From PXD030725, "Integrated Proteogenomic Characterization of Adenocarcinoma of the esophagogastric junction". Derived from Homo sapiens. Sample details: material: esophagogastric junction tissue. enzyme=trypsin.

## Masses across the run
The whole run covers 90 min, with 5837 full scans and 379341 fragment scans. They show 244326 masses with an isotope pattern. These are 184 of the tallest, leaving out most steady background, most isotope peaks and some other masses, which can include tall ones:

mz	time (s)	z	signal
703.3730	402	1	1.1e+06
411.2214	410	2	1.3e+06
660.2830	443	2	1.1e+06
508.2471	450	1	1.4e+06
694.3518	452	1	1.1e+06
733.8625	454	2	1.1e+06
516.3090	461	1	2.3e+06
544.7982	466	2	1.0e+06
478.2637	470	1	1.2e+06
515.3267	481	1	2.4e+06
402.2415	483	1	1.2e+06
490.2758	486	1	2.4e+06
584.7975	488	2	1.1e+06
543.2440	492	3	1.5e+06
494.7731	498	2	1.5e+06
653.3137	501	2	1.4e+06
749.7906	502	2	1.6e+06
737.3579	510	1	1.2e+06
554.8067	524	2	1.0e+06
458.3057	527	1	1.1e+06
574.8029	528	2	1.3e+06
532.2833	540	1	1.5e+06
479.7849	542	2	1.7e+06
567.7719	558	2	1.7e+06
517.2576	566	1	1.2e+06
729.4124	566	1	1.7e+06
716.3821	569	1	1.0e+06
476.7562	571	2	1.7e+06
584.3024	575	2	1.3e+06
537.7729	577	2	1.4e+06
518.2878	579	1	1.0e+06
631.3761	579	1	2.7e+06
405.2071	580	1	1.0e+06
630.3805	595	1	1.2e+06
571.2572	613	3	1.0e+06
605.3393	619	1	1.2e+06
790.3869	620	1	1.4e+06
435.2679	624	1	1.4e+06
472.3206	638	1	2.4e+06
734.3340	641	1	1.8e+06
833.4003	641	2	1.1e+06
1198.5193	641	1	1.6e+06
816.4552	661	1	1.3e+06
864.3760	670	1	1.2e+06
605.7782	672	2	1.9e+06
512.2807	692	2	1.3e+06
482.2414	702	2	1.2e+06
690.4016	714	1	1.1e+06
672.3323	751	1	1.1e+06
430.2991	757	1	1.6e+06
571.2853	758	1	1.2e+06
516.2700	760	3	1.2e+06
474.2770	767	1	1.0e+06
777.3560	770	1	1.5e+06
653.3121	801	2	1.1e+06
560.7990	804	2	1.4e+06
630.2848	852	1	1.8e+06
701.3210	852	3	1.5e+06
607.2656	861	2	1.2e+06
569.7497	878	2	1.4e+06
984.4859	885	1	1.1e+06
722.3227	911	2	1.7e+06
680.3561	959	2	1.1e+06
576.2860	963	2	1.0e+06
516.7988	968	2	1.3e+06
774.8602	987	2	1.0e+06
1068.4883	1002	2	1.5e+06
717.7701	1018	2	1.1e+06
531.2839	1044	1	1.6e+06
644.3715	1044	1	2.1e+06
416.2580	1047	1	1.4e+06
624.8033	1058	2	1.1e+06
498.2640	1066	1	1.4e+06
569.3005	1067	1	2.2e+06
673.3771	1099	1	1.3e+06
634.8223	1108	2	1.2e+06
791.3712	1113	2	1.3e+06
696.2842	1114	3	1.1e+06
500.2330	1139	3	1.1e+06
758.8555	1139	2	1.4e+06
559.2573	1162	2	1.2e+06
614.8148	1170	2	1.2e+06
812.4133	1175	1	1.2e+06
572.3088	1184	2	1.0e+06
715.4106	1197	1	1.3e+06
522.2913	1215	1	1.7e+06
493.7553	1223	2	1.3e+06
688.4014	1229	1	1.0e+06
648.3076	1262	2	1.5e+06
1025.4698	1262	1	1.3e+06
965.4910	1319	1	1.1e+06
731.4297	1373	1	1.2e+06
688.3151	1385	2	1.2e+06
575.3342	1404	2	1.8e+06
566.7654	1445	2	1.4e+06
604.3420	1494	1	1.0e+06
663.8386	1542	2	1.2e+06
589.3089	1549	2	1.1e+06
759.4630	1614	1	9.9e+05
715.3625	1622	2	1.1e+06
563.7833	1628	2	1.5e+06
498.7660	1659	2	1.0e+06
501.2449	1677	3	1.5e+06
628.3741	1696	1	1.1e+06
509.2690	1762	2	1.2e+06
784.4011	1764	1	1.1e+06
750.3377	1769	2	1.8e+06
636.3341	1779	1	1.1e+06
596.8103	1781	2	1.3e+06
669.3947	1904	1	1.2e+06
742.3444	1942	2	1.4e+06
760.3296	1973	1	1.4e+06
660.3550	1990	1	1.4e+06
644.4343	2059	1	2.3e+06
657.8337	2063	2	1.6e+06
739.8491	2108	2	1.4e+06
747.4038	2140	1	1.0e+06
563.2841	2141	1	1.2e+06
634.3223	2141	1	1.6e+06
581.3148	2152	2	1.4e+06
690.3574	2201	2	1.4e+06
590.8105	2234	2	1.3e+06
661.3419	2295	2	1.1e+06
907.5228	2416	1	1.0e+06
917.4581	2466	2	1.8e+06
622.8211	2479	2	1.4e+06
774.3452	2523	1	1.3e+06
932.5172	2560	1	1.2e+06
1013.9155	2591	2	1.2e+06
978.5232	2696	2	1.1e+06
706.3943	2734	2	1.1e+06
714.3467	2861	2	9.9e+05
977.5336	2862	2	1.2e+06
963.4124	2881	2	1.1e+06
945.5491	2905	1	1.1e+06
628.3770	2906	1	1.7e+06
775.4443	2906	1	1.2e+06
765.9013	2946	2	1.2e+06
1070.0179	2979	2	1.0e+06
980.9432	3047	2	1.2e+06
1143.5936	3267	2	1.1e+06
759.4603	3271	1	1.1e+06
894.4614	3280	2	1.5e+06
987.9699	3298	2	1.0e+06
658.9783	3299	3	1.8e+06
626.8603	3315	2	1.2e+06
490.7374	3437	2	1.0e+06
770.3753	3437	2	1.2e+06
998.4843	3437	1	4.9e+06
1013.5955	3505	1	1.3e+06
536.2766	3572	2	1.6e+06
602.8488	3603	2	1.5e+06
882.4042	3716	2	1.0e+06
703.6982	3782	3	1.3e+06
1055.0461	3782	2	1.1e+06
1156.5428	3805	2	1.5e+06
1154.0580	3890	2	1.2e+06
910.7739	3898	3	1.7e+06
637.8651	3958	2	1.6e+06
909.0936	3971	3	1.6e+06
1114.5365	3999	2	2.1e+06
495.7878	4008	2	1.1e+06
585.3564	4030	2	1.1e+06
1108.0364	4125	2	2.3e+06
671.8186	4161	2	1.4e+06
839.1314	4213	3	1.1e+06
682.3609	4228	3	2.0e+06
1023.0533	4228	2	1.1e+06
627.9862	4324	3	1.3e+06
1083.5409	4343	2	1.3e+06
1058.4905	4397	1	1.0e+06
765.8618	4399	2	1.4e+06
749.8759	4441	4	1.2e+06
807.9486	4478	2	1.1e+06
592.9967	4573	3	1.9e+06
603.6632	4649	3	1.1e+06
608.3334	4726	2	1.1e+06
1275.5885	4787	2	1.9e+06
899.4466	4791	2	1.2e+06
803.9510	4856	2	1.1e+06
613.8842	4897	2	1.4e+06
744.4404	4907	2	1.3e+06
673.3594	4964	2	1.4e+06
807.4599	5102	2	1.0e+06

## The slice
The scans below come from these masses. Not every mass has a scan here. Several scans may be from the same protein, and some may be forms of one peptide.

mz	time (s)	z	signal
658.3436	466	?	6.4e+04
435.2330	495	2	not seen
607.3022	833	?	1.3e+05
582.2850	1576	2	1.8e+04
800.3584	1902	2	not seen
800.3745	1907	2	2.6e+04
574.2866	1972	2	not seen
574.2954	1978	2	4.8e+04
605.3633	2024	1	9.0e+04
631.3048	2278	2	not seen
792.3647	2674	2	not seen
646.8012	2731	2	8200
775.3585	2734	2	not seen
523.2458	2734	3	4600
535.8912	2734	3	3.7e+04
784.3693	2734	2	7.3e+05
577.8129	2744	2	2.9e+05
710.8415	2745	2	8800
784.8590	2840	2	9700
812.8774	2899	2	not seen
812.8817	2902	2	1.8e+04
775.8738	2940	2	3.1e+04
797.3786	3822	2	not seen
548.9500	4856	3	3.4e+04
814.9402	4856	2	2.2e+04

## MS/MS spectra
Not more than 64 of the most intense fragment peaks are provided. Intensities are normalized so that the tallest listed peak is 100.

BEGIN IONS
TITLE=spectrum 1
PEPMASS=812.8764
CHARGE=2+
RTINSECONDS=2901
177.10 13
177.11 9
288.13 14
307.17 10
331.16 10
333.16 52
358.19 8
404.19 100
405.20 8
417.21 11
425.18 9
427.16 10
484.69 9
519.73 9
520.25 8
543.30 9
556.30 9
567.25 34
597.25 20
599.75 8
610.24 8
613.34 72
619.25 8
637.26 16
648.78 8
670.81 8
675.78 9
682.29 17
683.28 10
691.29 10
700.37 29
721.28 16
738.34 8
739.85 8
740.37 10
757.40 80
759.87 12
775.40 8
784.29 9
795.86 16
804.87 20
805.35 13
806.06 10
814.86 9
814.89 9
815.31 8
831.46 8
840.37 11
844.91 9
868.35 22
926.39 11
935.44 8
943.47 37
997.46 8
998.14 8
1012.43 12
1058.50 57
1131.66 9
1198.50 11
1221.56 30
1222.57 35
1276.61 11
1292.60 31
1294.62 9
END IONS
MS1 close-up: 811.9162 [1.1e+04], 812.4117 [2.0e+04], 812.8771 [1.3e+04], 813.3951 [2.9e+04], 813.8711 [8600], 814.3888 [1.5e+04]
Sequence: (cam)-FQAYDWGSPVQNR (confidence 0.75); other (confidence 0.25)
Assignments: b2 333.16 | b3 404.19 | y3 417.21 | b4 567.25 | y5 613.34 | b5 682.29 | y6 700.37 | y7-NH3 740.37 | y7 757.40 | a6 840.37 | b6 868.35 | y8 943.47 | b8 1012.43 | y9 1058.50 | y10 1221.56 | y10 isotope 1222.57 | y11 1292.60

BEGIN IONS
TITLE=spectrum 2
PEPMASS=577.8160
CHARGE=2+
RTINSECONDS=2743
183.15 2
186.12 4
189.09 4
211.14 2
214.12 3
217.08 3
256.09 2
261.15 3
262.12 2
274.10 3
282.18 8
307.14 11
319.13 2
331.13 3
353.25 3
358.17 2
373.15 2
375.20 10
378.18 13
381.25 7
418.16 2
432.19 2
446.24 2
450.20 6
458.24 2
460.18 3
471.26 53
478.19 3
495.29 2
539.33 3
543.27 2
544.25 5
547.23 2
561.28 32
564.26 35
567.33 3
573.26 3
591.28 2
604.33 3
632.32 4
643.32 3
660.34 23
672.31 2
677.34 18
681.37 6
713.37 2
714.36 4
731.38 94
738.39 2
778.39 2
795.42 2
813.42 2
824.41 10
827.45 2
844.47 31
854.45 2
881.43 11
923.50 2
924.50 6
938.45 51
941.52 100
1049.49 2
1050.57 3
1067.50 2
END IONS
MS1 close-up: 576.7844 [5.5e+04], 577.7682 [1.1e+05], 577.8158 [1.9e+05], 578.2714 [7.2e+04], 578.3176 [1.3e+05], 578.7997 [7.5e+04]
Sequence: NVPIAVWNGGK (confidence 0.99)
Assignments: int. PI-CO 183.15 | a2 186.12 | int. PI 211.14 | b2 214.12 | y3 261.15 | int. PIA 282.18 | y4-NH3 358.17 | y4 375.20 | int. VPIA 381.25 | y9++ 471.26 | b5 495.29 | y5-NH3 544.25 | y5 561.28 | int. PIAVW 567.33 | y6-NH3 643.32 | y6 660.34 | int. PIAVWN 681.37 | y7-NH3 714.36 | y7 731.38 | y8-NH3 827.45 | y8 844.47 | y9-NH3 924.50 | y9 941.52

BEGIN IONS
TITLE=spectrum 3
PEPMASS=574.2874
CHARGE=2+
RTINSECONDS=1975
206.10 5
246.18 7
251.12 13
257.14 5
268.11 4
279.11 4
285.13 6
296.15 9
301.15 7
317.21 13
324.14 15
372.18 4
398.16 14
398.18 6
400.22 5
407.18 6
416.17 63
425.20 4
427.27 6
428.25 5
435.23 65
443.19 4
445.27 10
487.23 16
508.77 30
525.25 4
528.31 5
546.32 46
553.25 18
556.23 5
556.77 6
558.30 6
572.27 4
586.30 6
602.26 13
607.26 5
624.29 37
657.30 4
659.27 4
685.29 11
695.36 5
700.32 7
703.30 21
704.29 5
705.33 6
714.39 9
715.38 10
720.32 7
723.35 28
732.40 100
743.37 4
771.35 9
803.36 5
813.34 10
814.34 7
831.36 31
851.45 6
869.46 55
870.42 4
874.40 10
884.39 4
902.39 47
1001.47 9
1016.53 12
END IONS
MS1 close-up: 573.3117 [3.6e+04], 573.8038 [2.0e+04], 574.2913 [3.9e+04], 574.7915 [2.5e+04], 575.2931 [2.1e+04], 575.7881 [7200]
Sequence: MFHWTQAVK (confidence 0.99)
Assignments: y2 246.18 | a2 251.12 | int. FH-CO 257.14 | b2 279.11 | int. FH 285.13 | int. HW-CO 296.15 | int. TQA 301.15 | y3 317.21 | int. HW 324.14 | b3-H2O 398.16 | int. TQAV 400.22 | b6-H2O++ 407.18 | b3 416.17 | y4-H2O 427.27 | y4-NH3 428.25 | y7++ 435.23 | y4 445.27 | int. WTQA 487.23 | y8++ 508.77 | y5-H2O 528.31 | y5 546.32 | int. HWTQ 553.25 | b4 602.26 | b5-H2O 685.29 | b5 703.30 | y6-H2O 714.39 | y6-NH3 715.38 | y6 732.40 | a6 803.36 | b6-H2O 813.34 | b6-NH3 814.34 | b6 831.36 | y7-H2O 851.45 | y7 869.46 | a7 874.40 | b7-H2O 884.39 | b7 902.39 | b8 1001.47 | y8 1016.53

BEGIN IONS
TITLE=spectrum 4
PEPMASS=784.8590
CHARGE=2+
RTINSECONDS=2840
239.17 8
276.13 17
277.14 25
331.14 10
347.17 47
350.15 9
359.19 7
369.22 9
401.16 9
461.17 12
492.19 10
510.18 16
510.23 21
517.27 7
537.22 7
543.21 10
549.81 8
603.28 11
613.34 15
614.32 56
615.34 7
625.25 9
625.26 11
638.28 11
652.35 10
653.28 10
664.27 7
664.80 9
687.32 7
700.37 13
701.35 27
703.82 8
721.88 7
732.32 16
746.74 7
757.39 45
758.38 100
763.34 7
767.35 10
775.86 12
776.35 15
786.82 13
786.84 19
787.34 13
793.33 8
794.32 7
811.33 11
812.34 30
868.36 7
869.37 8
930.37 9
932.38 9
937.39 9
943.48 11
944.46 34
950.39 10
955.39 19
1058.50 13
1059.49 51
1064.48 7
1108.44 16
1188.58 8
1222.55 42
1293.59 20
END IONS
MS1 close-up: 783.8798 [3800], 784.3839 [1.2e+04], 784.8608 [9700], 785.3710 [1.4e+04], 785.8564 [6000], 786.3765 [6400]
Sequence: FQAYDWGSPVQN(deam)R (confidence 0.75); FQAYDWGSPVQ(deam)NR (confidence 0.20)
Assignments, assuming the first: int. WGS 331.14 | b3 347.17 | b4 510.23 | y4 517.27 | y5 614.32 | b5 625.26 | y11-H2O++ 638.28 | y6 701.35 | y7 758.38 | prec-H2O++ 775.86 | prec-NH3++ 776.35 | b6-H2O 793.33 | b6-NH3 794.32 | b6 811.33 | b7 868.36 | b8-H2O 937.39 | y8 944.46 | b8 955.39 | y9 1059.49 | y10 1222.55 | y11 1293.59

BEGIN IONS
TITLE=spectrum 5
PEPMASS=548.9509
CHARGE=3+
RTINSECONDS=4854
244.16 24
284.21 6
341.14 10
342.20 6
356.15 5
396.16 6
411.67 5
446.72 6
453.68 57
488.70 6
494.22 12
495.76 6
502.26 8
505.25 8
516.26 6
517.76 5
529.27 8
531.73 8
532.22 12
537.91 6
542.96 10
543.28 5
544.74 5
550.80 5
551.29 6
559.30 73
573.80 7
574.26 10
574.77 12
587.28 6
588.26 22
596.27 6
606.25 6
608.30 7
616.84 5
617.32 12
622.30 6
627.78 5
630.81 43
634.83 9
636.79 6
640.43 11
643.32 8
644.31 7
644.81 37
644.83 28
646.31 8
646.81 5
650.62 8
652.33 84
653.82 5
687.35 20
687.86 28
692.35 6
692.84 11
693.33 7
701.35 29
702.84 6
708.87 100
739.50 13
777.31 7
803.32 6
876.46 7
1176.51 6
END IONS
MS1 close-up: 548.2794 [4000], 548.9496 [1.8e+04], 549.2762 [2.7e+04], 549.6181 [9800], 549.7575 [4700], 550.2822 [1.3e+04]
Sequence: DLLADPQDVGLLLPK with a calcium ion in place of two protons (+37.947 Da) (unlocalised) (confidence 0.40); other (confidence 0.60)
Assignments: y2 244.16 | int. PQD 341.14 | b3 342.20 | prec-NH3+++ 543.28 | y11-NH3++ 608.30 | y6 640.43 | y12-H2O++ 643.32 | y12++ 652.33 | y13++ 708.87 | y7 739.50

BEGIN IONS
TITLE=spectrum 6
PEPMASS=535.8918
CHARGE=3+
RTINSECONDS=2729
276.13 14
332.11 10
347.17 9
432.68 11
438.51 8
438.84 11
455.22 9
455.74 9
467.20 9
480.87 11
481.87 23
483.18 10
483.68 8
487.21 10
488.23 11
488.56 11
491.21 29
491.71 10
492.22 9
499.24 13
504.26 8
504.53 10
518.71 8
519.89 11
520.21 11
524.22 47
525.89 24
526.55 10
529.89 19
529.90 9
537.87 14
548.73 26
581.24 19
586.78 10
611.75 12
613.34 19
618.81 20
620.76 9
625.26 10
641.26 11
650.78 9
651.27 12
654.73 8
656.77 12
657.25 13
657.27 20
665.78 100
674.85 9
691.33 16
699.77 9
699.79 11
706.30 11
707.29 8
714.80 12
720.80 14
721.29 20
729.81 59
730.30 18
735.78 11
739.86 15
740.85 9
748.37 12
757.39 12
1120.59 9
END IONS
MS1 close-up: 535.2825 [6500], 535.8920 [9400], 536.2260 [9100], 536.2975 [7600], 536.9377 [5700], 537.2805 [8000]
Sequence: unknown

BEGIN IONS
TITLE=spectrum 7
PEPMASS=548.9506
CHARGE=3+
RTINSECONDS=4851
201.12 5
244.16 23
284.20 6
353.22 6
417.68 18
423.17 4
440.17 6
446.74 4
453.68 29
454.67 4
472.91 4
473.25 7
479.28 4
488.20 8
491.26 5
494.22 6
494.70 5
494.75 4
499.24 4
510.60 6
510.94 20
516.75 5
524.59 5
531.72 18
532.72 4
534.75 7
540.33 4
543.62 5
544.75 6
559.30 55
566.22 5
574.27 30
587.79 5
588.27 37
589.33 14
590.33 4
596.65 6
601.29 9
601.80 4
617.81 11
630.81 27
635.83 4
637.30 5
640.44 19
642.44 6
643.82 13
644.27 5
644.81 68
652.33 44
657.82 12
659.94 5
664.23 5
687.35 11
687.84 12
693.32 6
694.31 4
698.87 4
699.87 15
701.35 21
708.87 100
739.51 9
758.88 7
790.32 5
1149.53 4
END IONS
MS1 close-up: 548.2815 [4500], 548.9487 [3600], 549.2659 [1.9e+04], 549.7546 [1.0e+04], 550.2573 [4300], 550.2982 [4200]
Sequence: DLLADPQDVGLLLPK with a calcium ion in place of two protons (+37.947 Da); the site is not settled (confidence 0.40); other (confidence 0.60)
Assignments: a2 201.12 | y2 244.16 | int. GLL 284.20 | y13+++ 472.91 | y13+++ isotope 473.25 | b5 566.22 | y6 640.44 | y12-NH3++ 643.82 | y12++ 652.33 | y13-H2O++ 699.87 | y13++ 708.87 | y7 739.51

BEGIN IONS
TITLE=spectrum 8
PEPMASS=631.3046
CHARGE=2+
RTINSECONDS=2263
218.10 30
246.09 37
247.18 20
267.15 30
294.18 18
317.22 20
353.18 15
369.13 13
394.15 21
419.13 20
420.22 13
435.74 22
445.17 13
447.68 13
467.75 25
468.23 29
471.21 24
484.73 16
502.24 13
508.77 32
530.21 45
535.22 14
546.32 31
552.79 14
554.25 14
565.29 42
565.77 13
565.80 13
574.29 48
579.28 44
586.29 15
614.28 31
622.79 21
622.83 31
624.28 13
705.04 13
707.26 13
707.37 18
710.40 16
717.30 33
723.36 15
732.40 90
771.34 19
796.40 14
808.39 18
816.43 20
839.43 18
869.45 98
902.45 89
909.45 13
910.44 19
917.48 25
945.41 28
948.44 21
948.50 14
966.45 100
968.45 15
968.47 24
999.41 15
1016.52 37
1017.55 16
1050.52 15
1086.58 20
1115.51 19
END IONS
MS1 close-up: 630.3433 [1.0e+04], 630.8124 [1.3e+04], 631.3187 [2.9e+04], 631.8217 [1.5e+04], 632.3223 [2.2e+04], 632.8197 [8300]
Against scan 3, the neutral mass is about 114.03 Da heavier. Shared peaks include scan 3's y3, y5, y6, y7, y8 and y8++. Moved by the same mass: that scan's b3 to 530.21 (b4 here), b6 to 945.41 (b7 here), b8 to 1115.51 (b9 here).
Sequence: NMFHWTQAVK (confidence 0.99)
Assignments: a2 218.10 | b2 246.09 | y3 317.22 | int. FHW 471.21 | y8++ 508.77 | b4 530.21 | y5 546.32 | y9-NH3++ 565.77 | y9++ 574.29 | prec-NH3++ 622.79 | y6 732.40 | y7 869.45 | b7 945.41 | b8-NH3 999.41 | y8 1016.52 | b9 1115.51

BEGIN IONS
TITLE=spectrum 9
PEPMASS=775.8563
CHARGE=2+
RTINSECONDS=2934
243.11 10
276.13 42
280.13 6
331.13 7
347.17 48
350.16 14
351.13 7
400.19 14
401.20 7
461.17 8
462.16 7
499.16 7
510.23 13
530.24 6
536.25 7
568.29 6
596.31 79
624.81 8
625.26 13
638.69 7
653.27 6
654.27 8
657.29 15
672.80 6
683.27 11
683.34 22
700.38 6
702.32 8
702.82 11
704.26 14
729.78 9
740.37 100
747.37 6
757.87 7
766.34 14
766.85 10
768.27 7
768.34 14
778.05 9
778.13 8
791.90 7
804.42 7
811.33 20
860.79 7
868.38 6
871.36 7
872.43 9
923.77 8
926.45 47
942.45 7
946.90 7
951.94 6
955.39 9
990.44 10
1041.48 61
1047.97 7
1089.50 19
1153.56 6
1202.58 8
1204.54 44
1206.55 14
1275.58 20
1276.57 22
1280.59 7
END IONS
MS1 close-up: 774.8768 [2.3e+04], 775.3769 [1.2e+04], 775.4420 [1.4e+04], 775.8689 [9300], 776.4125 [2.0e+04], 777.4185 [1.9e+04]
Sequence: FQAYDWGSPVQN(-nh3)R (confidence 0.50); FQAYDWGSPVQ(-nh3)NR (confidence 0.25); other (confidence 0.25)
Assignments, assuming the first: b2 276.13 | b3 347.17 | y3 400.19 | b4 510.23 | y5 596.31 | b5 625.26 | y6 683.34 | y12++ 702.32 | y12++ isotope 702.82 | y7 740.37 | prec-H2O++ 766.85 | b6 811.33 | b7 868.38 | y8 926.45 | b8 955.39 | y9 1041.48 | y10 1204.54 | y11 1275.58 | y11 isotope 1276.57

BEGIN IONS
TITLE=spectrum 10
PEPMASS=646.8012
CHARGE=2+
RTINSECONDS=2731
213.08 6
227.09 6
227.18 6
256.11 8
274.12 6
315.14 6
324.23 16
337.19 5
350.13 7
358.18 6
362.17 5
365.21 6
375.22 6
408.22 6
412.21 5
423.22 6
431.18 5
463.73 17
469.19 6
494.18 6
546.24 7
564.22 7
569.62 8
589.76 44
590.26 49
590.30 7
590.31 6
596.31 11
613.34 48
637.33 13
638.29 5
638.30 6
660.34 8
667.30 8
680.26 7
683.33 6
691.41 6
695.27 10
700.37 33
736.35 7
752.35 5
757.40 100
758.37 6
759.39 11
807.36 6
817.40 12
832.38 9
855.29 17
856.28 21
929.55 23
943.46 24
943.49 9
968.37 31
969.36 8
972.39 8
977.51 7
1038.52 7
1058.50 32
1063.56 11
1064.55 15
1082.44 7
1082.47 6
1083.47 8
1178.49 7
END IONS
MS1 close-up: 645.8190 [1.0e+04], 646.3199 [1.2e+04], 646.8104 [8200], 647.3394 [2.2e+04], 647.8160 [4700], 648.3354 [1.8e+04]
Sequence: AYDWGSPVQNR (confidence 0.99)
Assignments: b3 350.13 | int. SPVQ 412.21 | y8-NH3++ 463.73 | y5-NH3 596.31 | y5 613.34 | prec-NH3++ 638.29 | b6 680.26 | y6-NH3 683.33 | y6 700.37 | y7 757.40 | y8 943.46 | y9 1058.50

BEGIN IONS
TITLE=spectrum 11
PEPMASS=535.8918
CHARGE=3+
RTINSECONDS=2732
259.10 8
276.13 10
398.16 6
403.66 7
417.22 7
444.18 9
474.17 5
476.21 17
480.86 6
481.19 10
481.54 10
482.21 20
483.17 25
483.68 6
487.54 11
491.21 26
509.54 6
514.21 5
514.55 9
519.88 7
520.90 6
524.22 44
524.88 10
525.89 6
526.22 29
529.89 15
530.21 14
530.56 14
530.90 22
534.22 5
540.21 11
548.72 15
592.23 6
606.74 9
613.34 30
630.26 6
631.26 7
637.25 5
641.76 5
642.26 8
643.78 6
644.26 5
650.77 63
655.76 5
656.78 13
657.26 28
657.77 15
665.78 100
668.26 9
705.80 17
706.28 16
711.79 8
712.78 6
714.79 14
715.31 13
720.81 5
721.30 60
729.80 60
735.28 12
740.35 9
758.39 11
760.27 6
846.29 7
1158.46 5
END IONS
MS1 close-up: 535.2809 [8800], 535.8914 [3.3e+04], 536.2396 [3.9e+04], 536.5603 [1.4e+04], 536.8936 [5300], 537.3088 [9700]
Sequence: FQAYDWGSPVQNR and a calcium ion in place of two protons (+37.947 Da), position not fixed by the fragments (confidence 0.90)
Assignments: b2-NH3 259.10 | b2 276.13 | y3 417.22 | y11+++ 444.18 | prec-H2O+++ 529.89 | prec-NH3+++ 530.21 | y9-NH3++ 540.21 | y9++ 548.72 | y5 613.34 | y10++ 630.26 | y11-H2O++ 656.78 | y11-NH3++ 657.26 | y11++ 665.78 | y12-NH3++ 721.30 | y12++ 729.80

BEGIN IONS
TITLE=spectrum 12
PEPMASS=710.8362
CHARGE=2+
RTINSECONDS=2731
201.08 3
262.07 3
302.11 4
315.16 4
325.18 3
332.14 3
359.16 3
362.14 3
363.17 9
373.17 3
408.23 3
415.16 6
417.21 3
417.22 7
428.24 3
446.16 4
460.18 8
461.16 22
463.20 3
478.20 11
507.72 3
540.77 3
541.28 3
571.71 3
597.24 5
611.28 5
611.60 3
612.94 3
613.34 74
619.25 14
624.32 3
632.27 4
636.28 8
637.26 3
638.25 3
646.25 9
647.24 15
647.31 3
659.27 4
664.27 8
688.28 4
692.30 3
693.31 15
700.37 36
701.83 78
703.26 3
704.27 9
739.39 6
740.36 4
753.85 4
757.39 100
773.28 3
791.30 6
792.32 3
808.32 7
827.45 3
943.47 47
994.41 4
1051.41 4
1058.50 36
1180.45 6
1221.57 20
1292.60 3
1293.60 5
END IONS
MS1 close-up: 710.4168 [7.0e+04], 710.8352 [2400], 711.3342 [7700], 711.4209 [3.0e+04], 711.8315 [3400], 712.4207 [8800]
Relative to scan 10, the neutral mass is about 128.07 Da heavier. Shared peaks include scan 10's y5, y6, y7, y8 and y9. Moved by the same mass: scan 10's b3 to 478.20 (b4 here), b6 to 808.32 (b7 here).
Sequence: QAYDWGSPVQNR (confidence 0.99)
Assignments: b3 363.17 | y3 417.22 | b4-H2O 460.18 | b4-NH3 461.16 | b4 478.20 | y10++ 611.28 | y5 613.34 | a5 636.28 | b5-H2O 646.25 | b5-NH3 647.24 | b5 664.27 | y6 700.37 | prec-H2O++ 701.83 | b6-NH3 704.27 | y7-H2O 739.39 | y7-NH3 740.36 | y7 757.39 | b7-NH3 791.30 | b7 808.32 | y8 943.47 | y9 1058.50 | y10 1221.57 | y11 1292.60 | y11 isotope 1293.60

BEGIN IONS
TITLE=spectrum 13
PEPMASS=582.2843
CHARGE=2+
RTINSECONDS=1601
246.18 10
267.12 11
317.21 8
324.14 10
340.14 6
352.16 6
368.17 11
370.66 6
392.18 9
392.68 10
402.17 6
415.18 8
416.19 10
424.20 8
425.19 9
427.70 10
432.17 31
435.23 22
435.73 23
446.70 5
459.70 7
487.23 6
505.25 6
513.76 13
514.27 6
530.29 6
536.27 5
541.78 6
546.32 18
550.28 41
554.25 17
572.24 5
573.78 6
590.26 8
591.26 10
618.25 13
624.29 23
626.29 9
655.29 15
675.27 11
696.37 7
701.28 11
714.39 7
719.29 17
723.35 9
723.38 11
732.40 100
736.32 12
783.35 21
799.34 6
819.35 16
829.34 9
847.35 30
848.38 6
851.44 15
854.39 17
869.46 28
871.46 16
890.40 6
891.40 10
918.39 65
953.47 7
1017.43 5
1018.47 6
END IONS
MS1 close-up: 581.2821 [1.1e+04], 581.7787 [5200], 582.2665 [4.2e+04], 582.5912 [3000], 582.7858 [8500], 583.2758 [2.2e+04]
Relative to scan 3, the neutral mass is about 15.99 Da heavier. Recurring here: scan 3's y2, y3, y5, y6, y7 and y7++. Shifted by that mass: scan 3's b3 to 432.17, b4 to 618.25, b5 to 719.29, b6 to 847.35, b7 to 918.39.
Sequence: M(ox)FHWTQAVK (confidence 0.99)
Assignments: y2 246.18 | a2 267.12 | y3 317.21 | b3-CH4SO 368.17 | b6-H2O++ 415.18 | int. WTQ 416.19 | int. HWT 425.19 | b3 432.17 | y7++ 435.23 | y7++ isotope 435.73 | b7++ 459.70 | int. WTQA 487.23 | y5 546.32 | prec-CH4SO++ 550.28 | b4-CH4SO 554.25 | prec-NH3++ 573.78 | b4 618.25 | b5-CH4SO 655.29 | b5-H2O 701.28 | y6-H2O 714.39 | b5 719.29 | y6 732.40 | b6-CH4SO 783.35 | a6 819.35 | b6-H2O 829.34 | b6 847.35 | y7-H2O 851.44 | b7-CH4SO 854.39 | y7 869.46 | b7 918.39

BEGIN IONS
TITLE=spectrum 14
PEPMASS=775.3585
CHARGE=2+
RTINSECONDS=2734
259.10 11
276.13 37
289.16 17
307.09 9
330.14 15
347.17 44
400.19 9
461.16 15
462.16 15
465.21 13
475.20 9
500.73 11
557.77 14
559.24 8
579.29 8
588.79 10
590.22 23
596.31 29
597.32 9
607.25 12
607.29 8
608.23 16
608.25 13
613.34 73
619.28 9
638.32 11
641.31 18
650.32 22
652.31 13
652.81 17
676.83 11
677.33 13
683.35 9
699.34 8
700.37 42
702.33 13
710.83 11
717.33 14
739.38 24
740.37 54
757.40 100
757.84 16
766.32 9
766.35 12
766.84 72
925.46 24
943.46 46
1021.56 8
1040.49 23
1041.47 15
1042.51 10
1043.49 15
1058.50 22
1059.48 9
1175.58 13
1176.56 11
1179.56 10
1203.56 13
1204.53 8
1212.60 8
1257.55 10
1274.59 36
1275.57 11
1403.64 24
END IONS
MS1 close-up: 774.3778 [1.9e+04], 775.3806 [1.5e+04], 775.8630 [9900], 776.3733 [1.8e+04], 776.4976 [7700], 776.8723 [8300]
Relative to scan 12, this peptide measures about 129.04 Da heavier. Shared peaks include that scan's y5, y6, y7 and y8. Shifted by that mass: that scan's b4 to 607.25 (b5 here).
Sequence: FQAYD(-h2o)WGSPVQNR (confidence 0.70); other (confidence 0.30)
Assignments: b2 276.13 | y2 289.16 | b3-NH3 330.14 | b3 347.17 | y3-NH3 400.19 | b5-NH3 590.22 | y5-NH3 596.31 | b5 607.25 | y5 613.34 | y6-NH3 683.35 | y6 700.37 | y7-H2O 739.38 | y7-NH3 740.37 | y7 757.40 | prec-H2O++ 766.35 | prec-NH3++ 766.84 | y8-H2O 925.46 | y8 943.46 | y9 1040.49 | y10 1203.56 | y11-NH3 1257.55 | y11 1274.59

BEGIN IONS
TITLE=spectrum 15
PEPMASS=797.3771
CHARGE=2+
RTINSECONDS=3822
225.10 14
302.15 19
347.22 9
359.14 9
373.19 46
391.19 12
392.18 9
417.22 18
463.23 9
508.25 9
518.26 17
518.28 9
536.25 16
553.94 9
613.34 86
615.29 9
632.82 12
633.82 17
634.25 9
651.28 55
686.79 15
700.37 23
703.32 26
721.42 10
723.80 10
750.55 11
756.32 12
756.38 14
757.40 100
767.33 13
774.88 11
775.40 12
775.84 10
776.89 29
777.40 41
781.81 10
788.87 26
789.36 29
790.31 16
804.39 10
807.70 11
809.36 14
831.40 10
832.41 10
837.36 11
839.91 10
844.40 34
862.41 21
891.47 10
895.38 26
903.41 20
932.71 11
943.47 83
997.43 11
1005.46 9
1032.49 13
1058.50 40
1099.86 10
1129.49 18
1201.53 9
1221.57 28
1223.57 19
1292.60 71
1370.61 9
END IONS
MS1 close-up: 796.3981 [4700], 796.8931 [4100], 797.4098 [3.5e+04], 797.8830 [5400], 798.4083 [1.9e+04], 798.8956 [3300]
Against scan 12, this peptide measures about 173.08 Da heavier. The peaks in common include that scan's y3, y5, y6, y7, y8, y9, y10 and y11. Moved by the same mass: that scan's b3 to 536.25 (b4 here), b4 to 651.28 (b5 here), b5 to 837.36 (b6 here).
Sequence: (+26)-FQAYDWGSPVQNR (confidence 0.85); other (confidence 0.15)
Assignments: b2 302.15 | b3 373.19 | y3 417.22 | y8-H2O++ 463.23 | b4 536.25 | y5 613.34 | b5-NH3 634.25 | b5 651.28 | y6 700.37 | y7 757.40 | prec-NH3++ 788.87 | prec-NH3++ isotope 789.36 | a6 809.36 | b6 837.36 | y8 943.47 | y9 1058.50 | y10 1221.57 | y11 1292.60

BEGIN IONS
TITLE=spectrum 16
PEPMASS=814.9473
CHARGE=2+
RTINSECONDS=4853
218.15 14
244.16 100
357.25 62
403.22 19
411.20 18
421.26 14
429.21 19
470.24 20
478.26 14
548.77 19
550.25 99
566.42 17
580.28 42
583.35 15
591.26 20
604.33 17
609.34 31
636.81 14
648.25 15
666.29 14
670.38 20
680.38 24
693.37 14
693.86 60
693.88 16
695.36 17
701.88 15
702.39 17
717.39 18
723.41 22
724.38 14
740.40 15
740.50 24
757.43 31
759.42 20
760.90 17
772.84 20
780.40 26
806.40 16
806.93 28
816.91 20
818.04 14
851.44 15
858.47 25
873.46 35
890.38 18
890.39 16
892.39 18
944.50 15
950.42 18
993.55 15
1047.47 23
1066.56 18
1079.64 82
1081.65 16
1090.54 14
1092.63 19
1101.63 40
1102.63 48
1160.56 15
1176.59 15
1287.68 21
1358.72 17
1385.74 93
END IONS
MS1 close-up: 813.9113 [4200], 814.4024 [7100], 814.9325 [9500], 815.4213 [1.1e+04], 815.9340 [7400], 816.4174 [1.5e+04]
Sequence: no confident match

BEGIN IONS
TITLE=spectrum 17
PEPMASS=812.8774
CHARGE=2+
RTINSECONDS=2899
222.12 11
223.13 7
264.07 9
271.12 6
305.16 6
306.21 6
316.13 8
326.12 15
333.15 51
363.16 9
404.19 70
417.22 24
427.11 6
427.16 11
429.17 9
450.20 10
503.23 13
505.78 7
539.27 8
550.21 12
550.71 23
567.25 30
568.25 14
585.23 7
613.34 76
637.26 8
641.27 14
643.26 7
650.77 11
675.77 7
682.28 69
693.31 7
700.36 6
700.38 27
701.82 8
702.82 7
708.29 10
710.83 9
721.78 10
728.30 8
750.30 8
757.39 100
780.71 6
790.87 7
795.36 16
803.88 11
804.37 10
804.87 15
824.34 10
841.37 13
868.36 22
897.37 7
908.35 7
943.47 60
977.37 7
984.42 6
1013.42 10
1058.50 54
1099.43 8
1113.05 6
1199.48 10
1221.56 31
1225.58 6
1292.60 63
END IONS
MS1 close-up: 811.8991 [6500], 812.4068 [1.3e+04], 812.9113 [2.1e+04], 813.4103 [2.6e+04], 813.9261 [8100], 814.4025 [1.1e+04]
Compared with scan 15, the neutral mass is about 31.00 Da heavier. Recurring here: that scan's y3, y5, y6, y7, y8, y9, y10 and y11. Moved by the same mass: scan 15's b2 to 333.15, b3 to 404.19, b4 to 567.25, b5 to 682.28, b6 to 868.36.
Sequence: (cam)-FQAYDWGSPVQNR (confidence 0.90)
Assignments: a2 305.16 | b2-NH3 316.13 | b2 333.15 | b3 404.19 | y3 417.22 | b4 567.25 | y5 613.34 | b5 682.28 | y6 700.38 | y12-H2O++ 701.82 | y12++ 710.83 | y7 757.39 | b6 868.36 | b7-NH3 908.35 | y8 943.47 | y9 1058.50 | y10 1221.56 | y11 1292.60

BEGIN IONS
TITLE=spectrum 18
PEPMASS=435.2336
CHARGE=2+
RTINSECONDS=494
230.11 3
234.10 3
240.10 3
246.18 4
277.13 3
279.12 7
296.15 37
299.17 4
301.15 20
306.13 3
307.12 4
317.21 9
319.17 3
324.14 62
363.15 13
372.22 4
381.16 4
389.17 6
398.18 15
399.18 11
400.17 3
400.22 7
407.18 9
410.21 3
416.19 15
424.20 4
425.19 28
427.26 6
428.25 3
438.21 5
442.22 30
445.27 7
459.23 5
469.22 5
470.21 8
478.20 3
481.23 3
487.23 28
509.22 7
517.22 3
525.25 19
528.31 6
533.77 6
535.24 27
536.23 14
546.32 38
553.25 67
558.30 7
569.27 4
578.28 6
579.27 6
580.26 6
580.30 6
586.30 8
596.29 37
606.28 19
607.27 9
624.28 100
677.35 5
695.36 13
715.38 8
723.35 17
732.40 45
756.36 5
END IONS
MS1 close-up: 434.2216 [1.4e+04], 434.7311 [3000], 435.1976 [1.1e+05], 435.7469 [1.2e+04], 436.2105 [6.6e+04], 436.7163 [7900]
Relative to scan 3, the neutral mass is about 278.11 Da lighter. The peaks in common include that scan's y2, y3, y4, y5 and y6. Moved by the same mass: that scan's b4 to 324.14 (b2 here), b5 to 425.19 (b3 here), b6 to 553.25 (b4 here), b7 to 624.28 (b5 here), b8 to 723.35 (b6 here).
Sequence: HWTQAVK (confidence 0.99)
Assignments: int. TQ 230.11 | y2 246.18 | b4++ 277.13 | a2 296.15 | int. QAV 299.17 | int. TQA 301.15 | b2-H2O 306.13 | y3 317.21 | b2 324.14 | int. WTQ-H2O 398.18 | int. TQAV 400.22 | b3-H2O 407.18 | int. WTQ 416.19 | b3 425.19 | y4-H2O 427.26 | y4-NH3 428.25 | y4 445.27 | int. WTQA 487.23 | a4 525.25 | y5-H2O 528.31 | b4-H2O 535.24 | y5 546.32 | b4 553.25 | a5 596.29 | b5-H2O 606.28 | b5 624.28 | a6 695.36 | b6 723.35 | y6 732.40

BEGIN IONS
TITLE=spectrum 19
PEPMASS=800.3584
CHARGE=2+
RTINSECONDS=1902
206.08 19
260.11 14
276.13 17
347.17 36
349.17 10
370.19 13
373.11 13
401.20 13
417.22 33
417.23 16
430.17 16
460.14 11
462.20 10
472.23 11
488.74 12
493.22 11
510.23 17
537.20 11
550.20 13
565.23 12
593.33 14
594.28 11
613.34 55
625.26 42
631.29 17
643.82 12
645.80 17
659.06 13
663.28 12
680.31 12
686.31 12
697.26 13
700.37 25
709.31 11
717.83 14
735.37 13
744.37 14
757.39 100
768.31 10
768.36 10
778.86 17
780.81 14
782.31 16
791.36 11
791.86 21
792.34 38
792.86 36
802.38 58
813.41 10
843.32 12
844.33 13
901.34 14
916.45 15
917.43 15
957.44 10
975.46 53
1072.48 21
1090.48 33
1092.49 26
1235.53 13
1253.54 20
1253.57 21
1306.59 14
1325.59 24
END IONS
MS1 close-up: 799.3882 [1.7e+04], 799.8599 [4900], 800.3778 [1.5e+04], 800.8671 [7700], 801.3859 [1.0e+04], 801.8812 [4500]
Relative to scan 17, the neutral mass is about 25.04 Da lighter. Recurring here: scan 17's y3, y5, y6 and y7. Shifted by that mass: that scan's b6 to 843.32.
Sequence: FQAYDW(diox)GSPVQNR (confidence 0.90)
Assignments: b2 276.13 | b3 347.17 | y7-H2O++ 370.19 | y3 417.22 | b4 510.23 | y5 613.34 | b5 625.26 | y6 700.37 | y12-H2O++ 717.83 | y7 757.39 | prec-H2O++ 791.36 | prec-NH3++ 791.86 | b6 843.32 | b6 isotope 844.33 | y8-H2O 957.44 | y8 975.46 | y9-H2O 1072.48 | y9 1090.48 | y10-H2O 1235.53 | y10 1253.54 | y11-H2O 1306.59

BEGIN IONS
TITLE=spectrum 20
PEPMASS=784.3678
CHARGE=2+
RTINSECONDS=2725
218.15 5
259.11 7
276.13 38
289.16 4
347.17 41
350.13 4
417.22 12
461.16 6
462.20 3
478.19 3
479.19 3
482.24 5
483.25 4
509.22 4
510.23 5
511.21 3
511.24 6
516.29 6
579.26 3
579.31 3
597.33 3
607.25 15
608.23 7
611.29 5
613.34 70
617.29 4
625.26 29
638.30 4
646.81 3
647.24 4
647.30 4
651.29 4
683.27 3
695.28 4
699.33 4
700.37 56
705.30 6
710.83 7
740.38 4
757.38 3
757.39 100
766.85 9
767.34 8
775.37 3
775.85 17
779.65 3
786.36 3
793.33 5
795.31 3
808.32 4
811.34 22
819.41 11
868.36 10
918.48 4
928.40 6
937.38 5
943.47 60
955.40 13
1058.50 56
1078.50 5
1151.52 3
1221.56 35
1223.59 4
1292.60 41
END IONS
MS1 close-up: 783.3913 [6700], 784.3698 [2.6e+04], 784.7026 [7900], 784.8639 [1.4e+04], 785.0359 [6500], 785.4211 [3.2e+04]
Relative to scan 17, this peptide measures about 57.02 Da lighter. The peaks in common include that scan's y5, y6, y7, y8, y9, y10, y11 and y12++. Shifted by that mass: that scan's b2 to 276.13, b3 to 347.17, b4 to 510.23, b5 to 625.26, b6 to 811.34.
Sequence: FQAYDWGSPVQNR (confidence 0.99)
Assignments: b2-NH3 259.11 | b2 276.13 | y2 289.16 | b3 347.17 | y3 417.22 | a4 482.24 | b4 510.23 | y4 516.29 | b5-H2O 607.25 | b5-NH3 608.23 | y10++ 611.29 | y5 613.34 | b5 625.26 | y11-NH3++ 638.30 | y11++ 646.81 | y6 700.37 | y12++ 710.83 | y7-NH3 740.38 | y7 757.39 | prec-H2O++ 775.37 | prec-NH3++ 775.85 | b6-H2O 793.33 | b6 811.34 | b7 868.36 | b8-H2O 937.38 | y8 943.47 | b8 955.40 | y9 1058.50 | b10 1151.52 | y10 1221.56 | y11 1292.60

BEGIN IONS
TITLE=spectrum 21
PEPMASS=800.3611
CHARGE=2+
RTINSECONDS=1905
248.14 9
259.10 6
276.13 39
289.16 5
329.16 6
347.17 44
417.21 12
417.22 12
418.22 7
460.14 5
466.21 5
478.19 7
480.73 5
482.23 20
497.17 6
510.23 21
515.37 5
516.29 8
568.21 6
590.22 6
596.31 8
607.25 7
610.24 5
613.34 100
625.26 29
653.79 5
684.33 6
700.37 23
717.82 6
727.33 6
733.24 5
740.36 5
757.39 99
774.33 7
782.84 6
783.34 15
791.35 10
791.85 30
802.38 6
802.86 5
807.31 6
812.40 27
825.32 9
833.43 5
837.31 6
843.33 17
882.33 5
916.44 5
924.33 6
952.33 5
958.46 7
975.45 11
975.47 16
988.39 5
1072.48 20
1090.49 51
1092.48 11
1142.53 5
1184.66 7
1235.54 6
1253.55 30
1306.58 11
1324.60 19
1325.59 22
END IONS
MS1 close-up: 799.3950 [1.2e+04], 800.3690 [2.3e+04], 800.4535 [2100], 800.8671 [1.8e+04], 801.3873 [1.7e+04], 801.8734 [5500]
Same precursor as scan 19 and at about the same time. Recurring here: scan 19's b6, y3, y5, y6, y7, y8, y9 and y10.
Sequence: FQAYDW(diox)GSPVQNR (confidence 0.90)
Assignments: a2 248.14 | b2-NH3 259.10 | b2 276.13 | y2 289.16 | b3-H2O 329.16 | b3 347.17 | y3 417.22 | int. QAYD 478.19 | a4 482.23 | b4 510.23 | y4 516.29 | int. AYDW(diox) 568.21 | y5-NH3 596.31 | b5-H2O 607.25 | y5 613.34 | b5 625.26 | y11-H2O++ 653.79 | y6 700.37 | y12-H2O++ 717.82 | y7-NH3 740.36 | y7 757.39 | prec-H2O++ 791.35 | prec-NH3++ 791.85 | b6-H2O 825.32 | b6 843.33 | b7-H2O 882.33 | y8 975.47 | y9-H2O 1072.48 | y9 1090.49 | y10-H2O 1235.54 | y10 1253.55 | y11-H2O 1306.58 | y11 1324.60 | y11 isotope 1325.59

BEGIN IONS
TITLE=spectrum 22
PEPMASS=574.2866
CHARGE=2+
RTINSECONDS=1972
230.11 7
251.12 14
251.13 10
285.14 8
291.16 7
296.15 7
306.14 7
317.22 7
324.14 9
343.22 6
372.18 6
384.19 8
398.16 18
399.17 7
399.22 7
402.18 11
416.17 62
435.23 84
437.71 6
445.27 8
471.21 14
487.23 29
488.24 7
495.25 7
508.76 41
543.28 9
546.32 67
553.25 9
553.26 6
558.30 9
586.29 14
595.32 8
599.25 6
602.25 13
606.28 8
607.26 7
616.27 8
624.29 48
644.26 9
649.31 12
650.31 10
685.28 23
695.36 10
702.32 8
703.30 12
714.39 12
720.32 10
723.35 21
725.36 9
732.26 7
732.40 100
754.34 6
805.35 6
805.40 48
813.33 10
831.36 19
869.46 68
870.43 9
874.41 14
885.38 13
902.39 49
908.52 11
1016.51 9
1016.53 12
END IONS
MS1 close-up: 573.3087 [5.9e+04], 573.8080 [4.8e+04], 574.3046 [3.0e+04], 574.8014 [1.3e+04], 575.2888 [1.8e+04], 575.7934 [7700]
The same precursor as scan 3 and at about the same time. The peaks in common include that scan's b7, y4, y5, y6, y7, y7++, y8 and y8++.
Sequence: MFHWTQAVK (confidence 0.99)
Assignments: int. TQ 230.11 | a2 251.12 | int. FH 285.14 | int. HW-CO 296.15 | int. HW 324.14 | b3-H2O 398.16 | b3 416.17 | y7++ 435.23 | y4 445.27 | int. FHW 471.21 | int. WTQA 487.23 | y8++ 508.76 | y5 546.32 | int. HWTQ 553.25 | b4 602.25 | b5-H2O 685.28 | b5 703.30 | y6-H2O 714.39 | y6 732.40 | b6 831.36 | y7 869.46 | a7 874.41 | b7-NH3 885.38 | b7 902.39 | y8 1016.53

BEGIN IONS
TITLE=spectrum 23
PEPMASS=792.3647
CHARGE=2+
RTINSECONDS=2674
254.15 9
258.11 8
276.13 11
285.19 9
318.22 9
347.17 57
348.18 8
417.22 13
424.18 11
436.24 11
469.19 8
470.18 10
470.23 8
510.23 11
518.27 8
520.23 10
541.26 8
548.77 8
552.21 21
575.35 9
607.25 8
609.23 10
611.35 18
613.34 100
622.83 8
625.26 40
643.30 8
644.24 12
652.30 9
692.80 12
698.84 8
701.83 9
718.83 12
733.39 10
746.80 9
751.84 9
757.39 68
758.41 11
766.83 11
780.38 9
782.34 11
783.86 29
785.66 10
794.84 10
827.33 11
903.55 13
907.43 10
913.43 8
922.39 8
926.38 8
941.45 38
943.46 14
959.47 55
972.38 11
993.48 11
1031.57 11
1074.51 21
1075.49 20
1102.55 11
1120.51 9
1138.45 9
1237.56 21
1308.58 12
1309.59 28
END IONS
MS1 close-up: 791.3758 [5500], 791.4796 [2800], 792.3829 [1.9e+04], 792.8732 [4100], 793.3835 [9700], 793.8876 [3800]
Relative to scan 20, the neutral mass is about 15.99 Da heavier. Shared peaks include that scan's b2, b3, b4, b5, y3, y5 and y7. Moved by the same mass: scan 20's b6 to 827.33, y8 to 959.47, y9 to 1074.51, y10 to 1237.56, y11 to 1308.58.
Sequence: FQAYDW(ox)GSPVQNR (confidence 0.90)
Assignments: b2 276.13 | b3 347.17 | y3 417.22 | b4 510.23 | int. AYDW(ox) 552.21 | b5-H2O 607.25 | y5 613.34 | b5 625.26 | y12++ 718.83 | y7 757.39 | prec-NH3++ 783.86 | b6 827.33 | y8-H2O 941.45 | y8 959.47 | y9 1074.51 | y10 1237.56 | y11 1308.58

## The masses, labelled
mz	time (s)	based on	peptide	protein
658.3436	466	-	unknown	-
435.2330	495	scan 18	HWTQAVK	LIPF
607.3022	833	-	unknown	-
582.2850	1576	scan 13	M(ox)FHWTQAVK	LIPF
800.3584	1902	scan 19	FQAYDW(diox)GSPVQNR	LIPF
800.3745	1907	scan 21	FQAYDW(diox)GSPVQNR	LIPF
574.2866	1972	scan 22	MFHWTQAVK	LIPF
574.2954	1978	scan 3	MFHWTQAVK	LIPF
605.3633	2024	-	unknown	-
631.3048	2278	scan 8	NMFHWTQAVK	LIPF
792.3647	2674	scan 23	FQAYDW(ox)GSPVQNR	LIPF
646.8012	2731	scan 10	AYDWGSPVQNR	LIPF
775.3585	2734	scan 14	FQAYD(-h2o)WGSPVQNR (uncertain)	LIPF, if the peptide is right
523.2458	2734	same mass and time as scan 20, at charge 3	FQAYDWGSPVQNR	LIPF
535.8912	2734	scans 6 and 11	FQAYDWGSPVQNR with a calcium ion in place of two protons (+37.947 Da); the site is not settled	LIPF
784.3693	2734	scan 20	FQAYDWGSPVQNR	LIPF
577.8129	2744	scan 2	NVPIAVWNGGK	LIPF
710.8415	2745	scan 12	QAYDWGSPVQNR	LIPF
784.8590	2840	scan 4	FQAYDWGSPVQN(deam)R (site uncertain)	LIPF
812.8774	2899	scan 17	(cam)-FQAYDWGSPVQNR	LIPF
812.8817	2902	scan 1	(cam)-FQAYDWGSPVQNR (uncertain)	LIPF, if the peptide is right
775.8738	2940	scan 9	FQAYDWGSPVQN(-nh3)R (only a guess)	LIPF, if the peptide is right
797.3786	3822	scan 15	(+26)-FQAYDWGSPVQNR	LIPF
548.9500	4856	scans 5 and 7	DLLADPQDVGLLLPK + a calcium ion in place of two protons (+37.947 Da) (site open) (only a guess)	LIPF, if the peptide is right
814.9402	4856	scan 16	unknown	-

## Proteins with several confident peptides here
- Scans 2, 3, 4, 8, 10, 11, 12, 13, 15, 17, 18, 19, 20, 21, 22 and 23: 7 peptides of Gastric triacylglycerol lipase (LIPF, P07098). These scans cover residues 290-299, 303-315 and 332-342 of its 398 residues. Scans 1, 5, 7, 9 and 14 may belong here too.